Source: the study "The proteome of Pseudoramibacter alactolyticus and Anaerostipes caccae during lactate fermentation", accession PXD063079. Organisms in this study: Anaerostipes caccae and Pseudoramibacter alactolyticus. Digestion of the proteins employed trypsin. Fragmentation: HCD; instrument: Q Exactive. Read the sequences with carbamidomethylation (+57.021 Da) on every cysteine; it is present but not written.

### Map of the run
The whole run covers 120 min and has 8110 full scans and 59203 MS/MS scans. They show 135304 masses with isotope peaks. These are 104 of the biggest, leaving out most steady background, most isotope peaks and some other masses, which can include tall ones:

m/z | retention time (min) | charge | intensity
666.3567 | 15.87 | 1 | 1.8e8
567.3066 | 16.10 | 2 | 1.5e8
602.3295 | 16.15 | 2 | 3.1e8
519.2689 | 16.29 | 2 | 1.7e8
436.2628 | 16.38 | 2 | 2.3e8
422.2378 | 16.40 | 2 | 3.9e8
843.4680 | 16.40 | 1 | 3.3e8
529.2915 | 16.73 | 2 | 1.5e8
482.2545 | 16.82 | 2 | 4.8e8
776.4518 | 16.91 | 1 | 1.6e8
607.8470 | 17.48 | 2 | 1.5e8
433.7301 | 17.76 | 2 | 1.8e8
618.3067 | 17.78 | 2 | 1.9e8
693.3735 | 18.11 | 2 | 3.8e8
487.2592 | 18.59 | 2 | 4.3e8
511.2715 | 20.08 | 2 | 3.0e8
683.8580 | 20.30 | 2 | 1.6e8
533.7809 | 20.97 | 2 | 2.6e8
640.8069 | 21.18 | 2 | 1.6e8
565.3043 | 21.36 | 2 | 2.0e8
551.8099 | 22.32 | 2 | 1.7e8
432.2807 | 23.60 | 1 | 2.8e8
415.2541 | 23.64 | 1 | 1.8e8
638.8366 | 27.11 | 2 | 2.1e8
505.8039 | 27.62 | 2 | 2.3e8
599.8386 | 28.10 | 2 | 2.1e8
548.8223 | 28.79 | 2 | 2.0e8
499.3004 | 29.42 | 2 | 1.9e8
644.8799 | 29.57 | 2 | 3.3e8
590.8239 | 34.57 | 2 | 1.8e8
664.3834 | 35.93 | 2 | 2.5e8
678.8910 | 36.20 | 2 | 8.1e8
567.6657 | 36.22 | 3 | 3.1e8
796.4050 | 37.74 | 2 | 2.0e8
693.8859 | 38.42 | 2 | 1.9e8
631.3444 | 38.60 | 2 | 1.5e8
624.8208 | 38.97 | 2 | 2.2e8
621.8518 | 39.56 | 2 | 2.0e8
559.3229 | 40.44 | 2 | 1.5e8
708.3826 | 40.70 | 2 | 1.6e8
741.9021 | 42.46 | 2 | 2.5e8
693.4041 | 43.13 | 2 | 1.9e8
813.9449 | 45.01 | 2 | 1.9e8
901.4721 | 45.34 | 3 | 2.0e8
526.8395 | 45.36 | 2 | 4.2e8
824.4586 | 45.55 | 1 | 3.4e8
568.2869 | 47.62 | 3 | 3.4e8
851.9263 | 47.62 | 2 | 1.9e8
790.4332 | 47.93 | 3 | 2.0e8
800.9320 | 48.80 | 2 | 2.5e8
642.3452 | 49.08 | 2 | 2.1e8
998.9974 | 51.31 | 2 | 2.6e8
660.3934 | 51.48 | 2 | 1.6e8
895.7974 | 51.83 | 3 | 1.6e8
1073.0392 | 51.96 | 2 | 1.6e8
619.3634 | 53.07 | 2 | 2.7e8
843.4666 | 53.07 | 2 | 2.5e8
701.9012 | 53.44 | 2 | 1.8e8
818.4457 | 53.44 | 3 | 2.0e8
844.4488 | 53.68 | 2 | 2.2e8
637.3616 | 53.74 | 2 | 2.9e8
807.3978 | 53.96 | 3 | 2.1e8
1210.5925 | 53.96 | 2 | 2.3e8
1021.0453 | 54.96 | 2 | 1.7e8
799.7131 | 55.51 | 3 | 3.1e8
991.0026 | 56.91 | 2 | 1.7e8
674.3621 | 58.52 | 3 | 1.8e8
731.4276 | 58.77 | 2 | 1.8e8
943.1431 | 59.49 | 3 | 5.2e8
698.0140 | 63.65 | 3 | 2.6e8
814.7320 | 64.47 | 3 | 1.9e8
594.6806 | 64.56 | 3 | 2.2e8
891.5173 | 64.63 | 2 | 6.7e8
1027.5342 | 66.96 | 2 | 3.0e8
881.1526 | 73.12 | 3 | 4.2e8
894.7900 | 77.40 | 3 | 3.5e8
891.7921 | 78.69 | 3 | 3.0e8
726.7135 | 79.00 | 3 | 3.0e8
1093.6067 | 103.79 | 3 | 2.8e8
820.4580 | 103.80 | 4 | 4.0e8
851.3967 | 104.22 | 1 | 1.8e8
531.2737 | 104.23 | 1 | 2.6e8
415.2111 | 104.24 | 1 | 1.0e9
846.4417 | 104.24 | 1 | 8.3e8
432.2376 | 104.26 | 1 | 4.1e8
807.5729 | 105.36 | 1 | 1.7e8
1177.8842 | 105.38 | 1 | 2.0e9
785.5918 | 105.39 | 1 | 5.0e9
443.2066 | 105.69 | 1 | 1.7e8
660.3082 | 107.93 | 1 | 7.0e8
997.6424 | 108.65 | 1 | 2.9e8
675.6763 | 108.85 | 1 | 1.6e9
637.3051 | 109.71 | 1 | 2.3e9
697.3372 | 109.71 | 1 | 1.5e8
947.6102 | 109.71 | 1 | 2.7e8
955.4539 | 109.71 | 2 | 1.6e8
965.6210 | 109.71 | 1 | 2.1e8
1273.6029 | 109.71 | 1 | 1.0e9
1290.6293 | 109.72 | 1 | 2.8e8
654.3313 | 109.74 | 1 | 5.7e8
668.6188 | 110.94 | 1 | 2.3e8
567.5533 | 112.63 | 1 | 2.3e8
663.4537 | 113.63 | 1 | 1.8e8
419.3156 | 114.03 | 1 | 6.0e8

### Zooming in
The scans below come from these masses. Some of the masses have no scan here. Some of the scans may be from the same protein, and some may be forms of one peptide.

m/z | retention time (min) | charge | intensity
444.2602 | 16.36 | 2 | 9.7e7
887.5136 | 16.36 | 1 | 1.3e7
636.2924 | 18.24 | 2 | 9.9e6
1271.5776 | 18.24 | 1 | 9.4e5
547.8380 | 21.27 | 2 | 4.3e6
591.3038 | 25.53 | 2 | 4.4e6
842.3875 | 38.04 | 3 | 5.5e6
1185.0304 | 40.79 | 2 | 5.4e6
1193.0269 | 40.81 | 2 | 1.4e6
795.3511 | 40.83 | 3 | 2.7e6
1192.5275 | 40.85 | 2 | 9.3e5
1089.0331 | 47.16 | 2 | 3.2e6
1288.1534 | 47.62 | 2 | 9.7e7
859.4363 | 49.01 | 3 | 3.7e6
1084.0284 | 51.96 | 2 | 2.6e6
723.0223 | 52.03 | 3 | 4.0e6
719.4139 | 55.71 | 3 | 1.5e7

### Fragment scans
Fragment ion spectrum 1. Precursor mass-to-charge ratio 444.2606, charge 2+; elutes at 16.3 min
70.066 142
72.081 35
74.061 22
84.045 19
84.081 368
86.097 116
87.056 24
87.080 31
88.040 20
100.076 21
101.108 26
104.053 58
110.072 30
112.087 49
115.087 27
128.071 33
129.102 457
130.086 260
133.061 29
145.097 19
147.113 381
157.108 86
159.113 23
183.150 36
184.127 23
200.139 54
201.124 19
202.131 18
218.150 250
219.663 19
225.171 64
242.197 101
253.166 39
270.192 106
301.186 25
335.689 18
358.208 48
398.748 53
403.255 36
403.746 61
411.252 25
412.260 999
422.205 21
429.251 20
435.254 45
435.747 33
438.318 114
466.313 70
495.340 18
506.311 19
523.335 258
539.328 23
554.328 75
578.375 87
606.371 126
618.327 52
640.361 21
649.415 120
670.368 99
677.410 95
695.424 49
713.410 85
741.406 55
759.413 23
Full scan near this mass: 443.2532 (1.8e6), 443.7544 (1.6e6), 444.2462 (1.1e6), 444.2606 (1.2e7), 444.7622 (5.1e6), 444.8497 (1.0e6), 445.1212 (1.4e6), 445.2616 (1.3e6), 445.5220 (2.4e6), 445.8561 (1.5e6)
Interpreted peaks: 70.066 [immonium P]; 72.081 [immonium V]; 84.081 [immonium K-NH3]; 86.097 [immonium L/I]; 101.108 [immonium K]; 104.053 [immonium M]; 112.087 [immonium R-NH3]; 129.102 [y_1-H2O]; 130.086 [y_1-NH3]; 147.113 [y_1]; 200.139 [y_2-H2O]; 201.124 [y_2-NH3]; 218.150 [y_2]; 242.197 [a_2]; 253.166 [b_2-NH3]; 270.192 [b_2]; 301.186 [y_3-CH4SO]; 335.689 [b_6++]; 358.208 [y_4-CH4SO]; 412.260 [prec-CH4SO++]; 422.205 [y_4]; 435.254 [prec-H2O++]; 435.747 [prec-NH3++]; 438.318 [a_4]; 466.313 [b_4]; 495.340 [a_5]; 506.311 [b_5-NH3]; 523.335 [b_5]; 554.328 [y_6-CH4SO]; 606.371 [b_6-CH4SO]; 618.327 [y_6]; 670.368 [b_6]; 677.410 [b_7-CH4SO]; 713.410 [a_7]; 741.406 [b_7]
Suggested sequence: RIPVGM[Oxidation]AK (very strong)
Source protein: short-chain-enoyl-CoA hydratase (crt, E6MHW1)

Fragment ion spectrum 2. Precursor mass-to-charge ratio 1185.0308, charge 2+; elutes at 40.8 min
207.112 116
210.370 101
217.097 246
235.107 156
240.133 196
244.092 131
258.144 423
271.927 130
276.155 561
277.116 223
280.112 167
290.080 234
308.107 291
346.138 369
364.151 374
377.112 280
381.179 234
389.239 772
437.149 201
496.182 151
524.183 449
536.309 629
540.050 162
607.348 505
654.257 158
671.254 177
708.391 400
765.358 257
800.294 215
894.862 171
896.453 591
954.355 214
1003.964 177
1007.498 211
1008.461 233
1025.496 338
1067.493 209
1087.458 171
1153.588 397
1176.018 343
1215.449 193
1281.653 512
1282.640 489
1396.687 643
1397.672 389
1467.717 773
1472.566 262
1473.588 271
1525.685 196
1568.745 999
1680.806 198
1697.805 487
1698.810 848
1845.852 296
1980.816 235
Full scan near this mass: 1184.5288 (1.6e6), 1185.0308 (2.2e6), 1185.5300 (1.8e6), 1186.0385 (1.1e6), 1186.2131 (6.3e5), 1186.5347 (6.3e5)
Interpreted peaks: 207.112 [a_2]; 217.097 [b_2-H2O]; 235.107 [b_2]; 244.092 [DQ internal]; 258.144 [y_2-H2O]; 276.155 [y_2]; 277.116 [FE internal]; 280.112 [CF-CO internal]; 290.080 [EC internal]; 308.107 [CF internal]; 346.138 [b_3-H2O]; 364.151 [b_3]; 377.112 [SEC internal]; 389.239 [y_3]; 437.149 [ECF internal]; 524.183 [b_4]; 536.309 [y_4]; 607.348 [y_5]; 671.254 [b_5]; 708.391 [y_6]; 800.294 [b_6]; 896.453 [y_8]; 954.355 [b_8-H2O]; 1007.498 [y_9-H2O]; 1008.461 [y_9-NH3]; 1025.496 [y_9]; 1067.493 [y_18++]; 1153.588 [y_10]; 1176.018 [prec-NH3++]; 1215.449 [b_10]; 1281.653 [y_11]; 1396.687 [y_12]; 1467.717 [y_13]; 1568.745 [y_14]; 1680.806 [y_15-NH3]; 1697.805 [y_15]; 1698.810 [y_15 M+1]
Suggested sequence: FSECFETADQKEGMTAFLEK isolated at M+1 (very strong)
Source protein: short-chain-enoyl-CoA hydratase (crt, E6MHW1)

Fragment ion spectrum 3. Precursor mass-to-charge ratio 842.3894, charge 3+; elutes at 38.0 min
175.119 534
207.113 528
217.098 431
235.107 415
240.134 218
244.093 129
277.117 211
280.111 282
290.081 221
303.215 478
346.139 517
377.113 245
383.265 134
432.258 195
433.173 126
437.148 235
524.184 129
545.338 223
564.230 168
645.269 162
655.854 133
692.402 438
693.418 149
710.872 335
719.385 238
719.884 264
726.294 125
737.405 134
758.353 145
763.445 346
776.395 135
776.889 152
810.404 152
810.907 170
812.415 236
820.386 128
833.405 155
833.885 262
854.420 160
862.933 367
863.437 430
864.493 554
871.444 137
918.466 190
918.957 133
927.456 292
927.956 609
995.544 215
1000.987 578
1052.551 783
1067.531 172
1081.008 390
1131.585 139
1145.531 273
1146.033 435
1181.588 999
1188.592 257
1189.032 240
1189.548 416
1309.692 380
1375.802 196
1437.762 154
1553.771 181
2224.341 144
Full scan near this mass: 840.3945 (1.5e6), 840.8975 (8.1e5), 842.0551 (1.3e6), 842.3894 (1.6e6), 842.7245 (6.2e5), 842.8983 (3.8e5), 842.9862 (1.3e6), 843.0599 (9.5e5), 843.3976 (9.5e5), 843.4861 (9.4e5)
Interpreted peaks: 175.119 [y_1]; 207.113 [a_2]; 217.098 [b_2-H2O]; 235.107 [b_2]; 244.093 [DQ internal]; 277.117 [FE internal]; 290.081 [EC internal]; 303.215 [y_2]; 346.139 [b_3-H2O]; 377.113 [SEC internal]; 432.258 [y_3]; 437.148 [ECF internal]; 524.184 [b_4]; 545.338 [y_4]; 692.402 [y_5]; 710.872 [y_12-NH3++]; 719.385 [y_12++]; 719.884 [y_12++ M+1]; 763.445 [y_6]; 776.889 [y_13++]; 812.415 [y_14++]; 854.420 [y_15-NH3++]; 862.933 [y_15++]; 863.437 [y_15++ M+1]; 864.493 [y_7]; 918.466 [y_16-H2O++]; 918.957 [y_16-NH3++]; 927.456 [y_16++]; 927.956 [y_16++ M+1]; 995.544 [y_8]; 1000.987 [y_17++]; 1052.551 [y_9]; 1081.008 [y_18++]; 1145.531 [y_19++]; 1146.033 [y_19++ M+1]; 1181.588 [y_10]; 1189.032 [y_20++]; 1309.692 [y_11]; 1437.762 [y_12]
Suggested sequence: FSECFETADQKEGMTAFLEKR isolated at M+1 (very strong)
Source protein: short-chain-enoyl-CoA hydratase (crt, E6MHW1)

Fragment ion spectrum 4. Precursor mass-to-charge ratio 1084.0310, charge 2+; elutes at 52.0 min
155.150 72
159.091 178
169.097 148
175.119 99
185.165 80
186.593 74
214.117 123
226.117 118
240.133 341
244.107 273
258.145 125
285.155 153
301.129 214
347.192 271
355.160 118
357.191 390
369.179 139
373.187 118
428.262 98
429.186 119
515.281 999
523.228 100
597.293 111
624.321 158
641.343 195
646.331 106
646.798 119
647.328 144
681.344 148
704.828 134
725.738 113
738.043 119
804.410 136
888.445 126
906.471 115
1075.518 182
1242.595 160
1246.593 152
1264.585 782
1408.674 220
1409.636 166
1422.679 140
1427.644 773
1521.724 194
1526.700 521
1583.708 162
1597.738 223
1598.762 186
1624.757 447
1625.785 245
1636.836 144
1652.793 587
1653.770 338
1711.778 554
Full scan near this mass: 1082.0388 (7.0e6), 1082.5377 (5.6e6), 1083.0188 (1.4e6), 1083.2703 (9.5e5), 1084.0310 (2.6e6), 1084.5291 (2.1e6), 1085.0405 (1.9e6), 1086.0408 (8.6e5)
Interpreted peaks: 159.091 [immonium W]; 169.097 [PA internal]; 214.117 [VN internal]; 226.117 [PQ internal]; 240.133 [PAA internal]; 244.107 [b_2]; 258.145 [y_2-H2O]; 285.155 [VNA internal]; 347.192 [y_3]; 357.191 [b_3]; 515.281 [y_5]; 624.321 [b_6-NH3]; 641.343 [b_6]; 646.331 [y_6]; 888.445 [y_8]; 1075.518 [prec-NH3++]; 1246.593 [y_11-H2O]; 1264.585 [y_11]; 1408.674 [b_12]; 1409.636 [y_12-H2O]; 1427.644 [y_12]; 1521.724 [b_13]; 1526.700 [y_13]; 1597.738 [y_14]; 1652.793 [b_14]; 1711.778 [y_15]
Suggested sequence: WGLVNAVYPQEELMPAAEK with a sodium ion in place of a proton (+21.982 Da) (unlocalised) (strong)
Source protein: short-chain-enoyl-CoA hydratase (crt, E6MHW1)

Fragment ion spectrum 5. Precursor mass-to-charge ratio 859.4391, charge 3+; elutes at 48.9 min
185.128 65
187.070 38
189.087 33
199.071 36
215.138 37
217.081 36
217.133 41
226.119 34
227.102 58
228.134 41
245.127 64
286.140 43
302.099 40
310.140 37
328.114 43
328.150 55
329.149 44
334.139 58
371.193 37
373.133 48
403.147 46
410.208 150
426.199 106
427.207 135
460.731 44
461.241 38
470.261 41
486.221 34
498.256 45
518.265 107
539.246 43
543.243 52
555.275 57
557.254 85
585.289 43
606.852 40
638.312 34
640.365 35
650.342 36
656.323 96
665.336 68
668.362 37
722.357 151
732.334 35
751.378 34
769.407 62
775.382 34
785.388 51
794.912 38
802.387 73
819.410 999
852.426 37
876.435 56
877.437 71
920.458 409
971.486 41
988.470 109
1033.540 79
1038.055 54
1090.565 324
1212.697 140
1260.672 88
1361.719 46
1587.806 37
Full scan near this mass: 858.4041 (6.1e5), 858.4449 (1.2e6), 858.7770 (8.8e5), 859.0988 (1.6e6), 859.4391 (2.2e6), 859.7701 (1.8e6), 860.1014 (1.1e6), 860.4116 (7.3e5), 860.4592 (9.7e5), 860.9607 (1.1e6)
Interpreted peaks: 185.128 [b_2]; 187.070 [AD internal]; 215.138 [IT internal]; 226.119 [QP internal]; 227.102 [PE internal]; 228.134 [GLG internal]; 286.140 [N[Deamidated]AV internal]; 302.099 [ADN[Deamidated] internal]; 310.140 [PET-H2O internal]; 328.150 [PET internal]; 371.193 [b_4]; 373.133 [AADN[Deamidated] internal]; 410.208 [y_8++]; 460.731 [y_9++]; 461.241 [y_4]; 486.221 [b_5]; 498.256 [PETGL internal]; 518.265 [y_5]; 539.246 [b_6-H2O]; 555.275 [PETGLG internal]; 557.254 [b_6]; 638.312 [b_7-H2O]; 656.323 [b_7]; 665.336 [y_6]; 722.357 [y_7]; 785.388 [b_8-H2O]; 802.387 [y_8-NH3]; 819.410 [y_8]; 920.458 [y_9]; 988.470 [b_10]; 1033.540 [y_10]; 1090.565 [y_11]; 1260.672 [y_13]; 1361.719 [y_14]; 1587.806 [y_16]
Suggested sequence: LAADN[Deamidated]AVFGQPETGLGITPGFGGTQR isolated at M+1 (strong)
Source protein: short-chain-enoyl-CoA hydratase (crt, E6MHW1)

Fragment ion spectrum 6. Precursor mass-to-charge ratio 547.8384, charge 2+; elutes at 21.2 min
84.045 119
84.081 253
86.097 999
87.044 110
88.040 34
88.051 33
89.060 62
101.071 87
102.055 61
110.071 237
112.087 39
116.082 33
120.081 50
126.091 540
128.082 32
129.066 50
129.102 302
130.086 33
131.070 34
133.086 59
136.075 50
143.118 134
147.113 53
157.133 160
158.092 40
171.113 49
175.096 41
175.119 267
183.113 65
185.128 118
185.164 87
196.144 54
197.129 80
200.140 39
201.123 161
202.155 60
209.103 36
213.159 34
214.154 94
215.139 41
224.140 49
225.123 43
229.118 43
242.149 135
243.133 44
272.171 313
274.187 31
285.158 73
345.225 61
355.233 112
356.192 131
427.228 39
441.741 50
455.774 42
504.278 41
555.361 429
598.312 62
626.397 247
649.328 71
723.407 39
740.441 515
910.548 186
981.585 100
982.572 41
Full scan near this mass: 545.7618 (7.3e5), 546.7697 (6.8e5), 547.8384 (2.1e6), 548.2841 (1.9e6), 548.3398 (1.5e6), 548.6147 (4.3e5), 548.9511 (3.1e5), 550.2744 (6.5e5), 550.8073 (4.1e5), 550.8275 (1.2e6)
Interpreted peaks: 86.097 [immonium L/I]; 112.087 [immonium R-NH3]; 126.091 [immonium K(ac)-NH3]; 143.118 [immonium K(ac)]; 157.133 [a_2]; 158.092 [y_1-NH3]; 171.113 [AV internal]; 175.119 [y_1]; 185.128 [b_2]; 214.154 [AK[Acetyl]-CO internal]; 242.149 [AK[Acetyl] internal]; 274.187 [y_2]; 285.158 [K[Acetyl]N internal]; 345.225 [y_3]; 355.233 [b_3]; 356.192 [AK[Acetyl]N internal]; 427.228 [AK[Acetyl]NA internal]; 455.774 [y_8++]; 555.361 [y_5]; 626.397 [y_6]; 723.407 [y_7-NH3]; 740.441 [y_7]; 910.548 [y_8]; 981.585 [y_9]
Suggested sequence: IAK[Acetyl]NAPIAVR (very strong)
Source protein: short-chain-enoyl-CoA hydratase (crt, E6MHW1)

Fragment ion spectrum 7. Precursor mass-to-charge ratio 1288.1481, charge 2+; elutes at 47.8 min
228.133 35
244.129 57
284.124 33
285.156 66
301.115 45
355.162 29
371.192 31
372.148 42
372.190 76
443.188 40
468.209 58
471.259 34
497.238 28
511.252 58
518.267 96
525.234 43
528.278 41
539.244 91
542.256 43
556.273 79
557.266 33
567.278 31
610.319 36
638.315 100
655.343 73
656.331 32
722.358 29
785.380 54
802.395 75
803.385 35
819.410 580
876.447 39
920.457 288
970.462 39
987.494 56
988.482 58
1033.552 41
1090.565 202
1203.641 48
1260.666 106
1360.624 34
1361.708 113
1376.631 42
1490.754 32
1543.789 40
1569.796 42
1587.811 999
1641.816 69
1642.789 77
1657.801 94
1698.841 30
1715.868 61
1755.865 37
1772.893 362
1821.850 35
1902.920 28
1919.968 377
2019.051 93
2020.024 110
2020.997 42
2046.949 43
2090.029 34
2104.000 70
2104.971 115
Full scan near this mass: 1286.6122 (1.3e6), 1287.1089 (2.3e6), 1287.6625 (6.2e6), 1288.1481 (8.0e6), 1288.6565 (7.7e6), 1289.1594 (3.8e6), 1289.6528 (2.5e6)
Interpreted peaks: 228.133 [GLG internal]; 355.162 [QPE internal]; 371.192 [b_4]; 468.209 [b_5-H2O]; 518.267 [y_5]; 539.244 [b_6-H2O]; 557.266 [b_6]; 638.315 [b_7-H2O]; 656.331 [b_7]; 722.358 [y_7]; 785.380 [b_8-H2O]; 802.395 [y_8-NH3]; 803.385 [b_8]; 819.410 [y_8]; 920.457 [y_9]; 970.462 [b_10-H2O]; 988.482 [b_10]; 1033.552 [y_10]; 1090.565 [y_11]; 1203.641 [y_12]; 1260.666 [y_13]; 1361.708 [y_14]; 1490.754 [y_15]; 1569.796 [y_16-H2O]; 1587.811 [y_16]; 1698.841 [y_17-NH3]; 1715.868 [y_17]; 1755.865 [y_18-NH3]; 1772.893 [y_18]; 1902.920 [y_19-NH3]; 1919.968 [y_19]; 2019.051 [y_20]; 2090.029 [y_21]
Suggested sequence: LAADN[Deamidated]AVFGQPETGLGITPGFGGTQR (weak) / LAADNAVFGQPETGLGITPGFGGTQR isolated at M+1 (weak)
Source protein: short-chain-enoyl-CoA hydratase (crt, E6MHW1)

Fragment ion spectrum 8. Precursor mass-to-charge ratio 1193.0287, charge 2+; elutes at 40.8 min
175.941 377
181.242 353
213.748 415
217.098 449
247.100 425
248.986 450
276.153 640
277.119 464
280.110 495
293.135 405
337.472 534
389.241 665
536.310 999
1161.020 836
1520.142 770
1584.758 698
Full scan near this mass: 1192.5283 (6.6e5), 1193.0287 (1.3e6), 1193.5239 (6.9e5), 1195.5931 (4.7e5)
Interpreted peaks: 217.098 [b_2-H2O]; 276.153 [y_2]; 389.241 [y_3]; 536.310 [y_4]; 1584.758 [y_14]
Suggested sequence: FSECFETADQKEGM[Oxidation]TAFLEK isolated at M+1 (weak)
Source protein: short-chain-enoyl-CoA hydratase (crt, E6MHW1), if the peptide is right

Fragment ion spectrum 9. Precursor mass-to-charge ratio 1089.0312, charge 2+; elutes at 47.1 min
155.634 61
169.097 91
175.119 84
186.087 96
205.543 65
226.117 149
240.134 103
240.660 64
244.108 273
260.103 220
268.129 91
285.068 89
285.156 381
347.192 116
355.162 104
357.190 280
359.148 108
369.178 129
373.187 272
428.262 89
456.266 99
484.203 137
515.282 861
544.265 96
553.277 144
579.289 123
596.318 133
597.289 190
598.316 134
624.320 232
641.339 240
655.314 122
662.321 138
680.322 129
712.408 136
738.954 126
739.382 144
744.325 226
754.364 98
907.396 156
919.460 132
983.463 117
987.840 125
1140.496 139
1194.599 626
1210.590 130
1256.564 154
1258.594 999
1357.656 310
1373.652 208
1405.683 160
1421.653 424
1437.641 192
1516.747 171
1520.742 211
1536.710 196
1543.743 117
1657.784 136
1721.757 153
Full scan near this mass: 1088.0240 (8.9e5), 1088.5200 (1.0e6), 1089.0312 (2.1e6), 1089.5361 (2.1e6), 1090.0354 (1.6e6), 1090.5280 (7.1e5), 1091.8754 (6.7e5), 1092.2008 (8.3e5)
Interpreted peaks: no assignments
Suggested sequence: no peptide assigned

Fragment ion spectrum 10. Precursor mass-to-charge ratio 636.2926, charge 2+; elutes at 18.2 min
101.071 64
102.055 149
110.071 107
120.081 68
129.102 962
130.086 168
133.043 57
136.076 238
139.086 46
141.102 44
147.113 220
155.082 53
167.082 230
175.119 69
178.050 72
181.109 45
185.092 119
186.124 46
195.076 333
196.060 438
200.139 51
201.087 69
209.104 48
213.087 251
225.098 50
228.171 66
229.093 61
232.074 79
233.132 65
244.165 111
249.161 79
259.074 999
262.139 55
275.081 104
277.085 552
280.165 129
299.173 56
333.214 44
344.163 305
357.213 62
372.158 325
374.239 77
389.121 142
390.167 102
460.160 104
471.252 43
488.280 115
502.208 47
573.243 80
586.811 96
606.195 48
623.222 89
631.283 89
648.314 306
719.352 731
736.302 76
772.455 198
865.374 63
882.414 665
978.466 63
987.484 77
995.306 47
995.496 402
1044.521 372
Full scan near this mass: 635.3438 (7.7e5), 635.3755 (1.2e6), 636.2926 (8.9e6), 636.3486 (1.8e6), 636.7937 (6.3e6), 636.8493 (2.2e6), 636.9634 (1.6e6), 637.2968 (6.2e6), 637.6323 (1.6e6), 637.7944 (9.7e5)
Interpreted peaks: 102.055 [a_1]; 129.102 [y_1-H2O]; 130.086 [y_1-NH3]; 133.043 [immonium C(cam)]; 136.076 [immonium Y]; 147.113 [y_1]; 213.087 [b_2-CH4SO]; 229.093 [NN internal]; 232.074 [AC internal]; 259.074 [b_2-H2O]; 275.081 [CN internal]; 277.085 [b_2]; 357.213 [y_3-NH3]; 372.158 [b_3-H2O]; 374.239 [y_3]; 389.121 [CNN internal]; 390.167 [b_3]; 460.160 [ACNN internal]; 471.252 [y_4-NH3]; 488.280 [y_4]; 502.208 [CNNI internal]; 631.283 [y_5-NH3]; 648.314 [y_5]; 719.352 [y_6]; 882.414 [y_7]; 978.466 [y_8-NH3]; 995.496 [y_8]
Suggested sequence: EM[Oxidation]IYACNNIK (very strong)
Source protein: short-chain-enoyl-CoA hydratase (crt, E6MHW1)

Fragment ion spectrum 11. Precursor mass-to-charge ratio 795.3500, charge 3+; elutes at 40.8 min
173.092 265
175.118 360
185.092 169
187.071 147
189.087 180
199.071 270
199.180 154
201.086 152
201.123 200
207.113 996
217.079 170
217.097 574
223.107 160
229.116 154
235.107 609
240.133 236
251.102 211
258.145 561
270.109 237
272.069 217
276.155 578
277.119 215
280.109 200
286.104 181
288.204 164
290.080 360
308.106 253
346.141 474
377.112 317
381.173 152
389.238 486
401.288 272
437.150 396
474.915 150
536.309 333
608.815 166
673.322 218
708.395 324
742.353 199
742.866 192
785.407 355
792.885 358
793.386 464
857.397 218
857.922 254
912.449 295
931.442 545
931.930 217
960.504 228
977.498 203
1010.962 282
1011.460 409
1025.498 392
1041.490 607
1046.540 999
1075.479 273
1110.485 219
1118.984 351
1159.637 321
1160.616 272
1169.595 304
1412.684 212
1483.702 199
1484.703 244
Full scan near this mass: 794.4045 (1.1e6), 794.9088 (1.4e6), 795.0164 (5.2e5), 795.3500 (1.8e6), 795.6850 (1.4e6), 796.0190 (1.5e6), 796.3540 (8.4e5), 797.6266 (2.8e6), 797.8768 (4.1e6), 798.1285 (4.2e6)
Interpreted peaks: 173.092 [TA internal]; 187.071 [AD internal]; 207.113 [a_2]; 217.097 [b_2-H2O]; 235.107 [b_2]; 258.145 [y_2-H2O]; 272.069 [EC-H2O internal]; 276.155 [y_2]; 277.119 [FE internal]; 280.109 [CF-CO internal]; 290.080 [EC internal]; 308.106 [CF internal]; 346.141 [b_3-H2O]; 377.112 [SEC internal]; 389.238 [y_3]; 437.150 [ECF internal]; 536.309 [y_4]; 708.395 [y_6]; 742.353 [y_13++]; 792.885 [y_14++]; 793.386 [y_14++ M+1]; 857.397 [y_15++]; 912.449 [y_8]; 977.498 [y_9-CH4SO]; 1010.962 [y_17++]; 1011.460 [y_17++ M+1]; 1041.490 [y_9]; 1075.479 [y_18++]; 1110.485 [b_19-H2O++]; 1118.984 [y_19++]; 1169.595 [y_10]; 1412.684 [y_12]; 1483.702 [y_13]; 1484.703 [y_13 M+1]
Suggested sequence: FSECFETADQKEGM[Oxidation]TAFLEK (very strong)
Source protein: short-chain-enoyl-CoA hydratase (crt, E6MHW1)

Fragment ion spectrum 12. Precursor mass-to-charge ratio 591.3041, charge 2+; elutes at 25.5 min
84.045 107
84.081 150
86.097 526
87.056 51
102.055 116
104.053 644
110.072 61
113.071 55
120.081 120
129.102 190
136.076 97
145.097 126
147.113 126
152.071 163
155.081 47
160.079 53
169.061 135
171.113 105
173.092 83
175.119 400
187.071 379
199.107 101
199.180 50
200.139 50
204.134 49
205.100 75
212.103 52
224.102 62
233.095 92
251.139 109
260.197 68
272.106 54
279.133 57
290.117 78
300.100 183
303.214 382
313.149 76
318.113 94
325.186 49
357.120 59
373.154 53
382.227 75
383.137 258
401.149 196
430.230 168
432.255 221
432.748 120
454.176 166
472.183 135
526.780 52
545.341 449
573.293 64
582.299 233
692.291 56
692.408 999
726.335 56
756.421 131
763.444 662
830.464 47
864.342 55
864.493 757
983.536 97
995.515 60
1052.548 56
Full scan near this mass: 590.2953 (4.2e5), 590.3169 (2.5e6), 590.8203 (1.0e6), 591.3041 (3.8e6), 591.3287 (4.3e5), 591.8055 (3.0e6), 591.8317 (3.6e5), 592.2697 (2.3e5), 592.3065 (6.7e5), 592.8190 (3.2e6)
Interpreted peaks: 84.045 [immonium E-H2O]; 84.081 [immonium K-NH3]; 86.097 [immonium L/I]; 102.055 [a_1]; 104.053 [immonium M]; 120.081 [immonium F]; 145.097 [TA-CO internal]; 155.081 [TA-H2O internal]; 169.061 [b_2-H2O]; 173.092 [TA internal]; 175.119 [y_1]; 187.071 [b_2]; 205.100 [MT-CO internal]; 233.095 [MT internal]; 290.117 [a_3]; 300.100 [b_3-H2O]; 303.214 [y_2]; 318.113 [b_3]; 382.227 [y_6++]; 401.149 [b_4-H2O]; 432.255 [y_3]; 432.748 [y_7++]; 472.183 [b_5-H2O]; 526.780 [y_9++]; 545.341 [y_4]; 582.299 [prec-H2O++]; 692.408 [y_5]; 763.444 [y_6]; 864.493 [y_7]; 1052.548 [y_9]
Suggested sequence: EGMTAFLEKR (very strong)
Source protein: short-chain-enoyl-CoA hydratase (crt, E6MHW1)

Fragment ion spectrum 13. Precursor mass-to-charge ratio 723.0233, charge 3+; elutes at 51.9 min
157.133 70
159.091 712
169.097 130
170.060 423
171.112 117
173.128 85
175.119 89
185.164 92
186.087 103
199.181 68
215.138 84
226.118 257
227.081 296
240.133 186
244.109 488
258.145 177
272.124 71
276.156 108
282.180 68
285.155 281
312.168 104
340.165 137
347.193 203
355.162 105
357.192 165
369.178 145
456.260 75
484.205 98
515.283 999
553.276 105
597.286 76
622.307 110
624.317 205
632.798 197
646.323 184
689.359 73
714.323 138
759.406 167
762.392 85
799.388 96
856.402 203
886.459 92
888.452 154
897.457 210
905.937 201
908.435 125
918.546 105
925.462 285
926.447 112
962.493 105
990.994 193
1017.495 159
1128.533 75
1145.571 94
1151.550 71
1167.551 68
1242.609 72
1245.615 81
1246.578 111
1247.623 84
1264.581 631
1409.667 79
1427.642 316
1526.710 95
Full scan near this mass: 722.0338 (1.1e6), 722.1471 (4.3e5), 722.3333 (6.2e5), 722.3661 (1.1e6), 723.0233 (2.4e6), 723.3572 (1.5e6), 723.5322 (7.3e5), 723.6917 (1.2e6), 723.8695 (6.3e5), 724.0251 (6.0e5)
The same neutral mass and time as scan 4, whose b_3, y_3, y_5, y_6, y_8, y_11, y_12 and y_13 recur. So it is probably the same peptide, although on its own this scan gives no match.
Interpreted peaks: no assignments
Suggested sequence: no peptide assigned

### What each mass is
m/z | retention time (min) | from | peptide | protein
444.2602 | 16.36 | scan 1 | RIPVGM[Oxidation]AK | crt
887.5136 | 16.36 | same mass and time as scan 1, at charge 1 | RIPVGM[Oxidation]AK | crt
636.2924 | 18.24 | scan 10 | EM[Oxidation]IYACNNIK | crt
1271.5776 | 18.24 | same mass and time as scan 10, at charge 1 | EM[Oxidation]IYACNNIK | crt
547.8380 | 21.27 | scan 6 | IAK[Acetyl]NAPIAVR | crt
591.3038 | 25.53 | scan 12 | EGMTAFLEKR | crt
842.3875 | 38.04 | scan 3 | FSECFETADQKEGMTAFLEKR isolated at M+1 | crt
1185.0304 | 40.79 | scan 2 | FSECFETADQKEGMTAFLEK isolated at M+1 | crt
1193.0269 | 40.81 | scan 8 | FSECFETADQKEGM[Oxidation]TAFLEK isolated at M+1 (uncertain) | crt, if the peptide is right
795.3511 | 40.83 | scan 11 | FSECFETADQKEGM[Oxidation]TAFLEK | crt
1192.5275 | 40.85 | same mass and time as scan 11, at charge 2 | FSECFETADQKEGM[Oxidation]TAFLEK | crt
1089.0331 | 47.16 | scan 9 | unlabelled | -
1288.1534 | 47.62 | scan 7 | LAADN[Deamidated]AVFGQPETGLGITPGFGGTQR (uncertain) | crt
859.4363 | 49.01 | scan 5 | LAADN[Deamidated]AVFGQPETGLGITPGFGGTQR isolated at M+1 | crt
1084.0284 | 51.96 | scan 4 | WGLVNAVYPQEELMPAAEK + a sodium ion in place of a proton (+21.982 Da) (site open) | crt
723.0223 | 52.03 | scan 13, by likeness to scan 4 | WGLVNAVYPQEELMPAAEK plus a sodium ion in place of a proton (+21.982 Da), site not determined | crt
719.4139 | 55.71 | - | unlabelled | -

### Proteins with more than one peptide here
- Scans 1, 2, 3, 4, 5, 6, 7, 10, 11 and 12: 8 peptides of short-chain-enoyl-CoA hydratase (crt, E6MHW1). These scans cover residues 120-145, 149-166, 173-191, 196-205 and 230-250 of its 258 residues. Scan 8 may belong here too.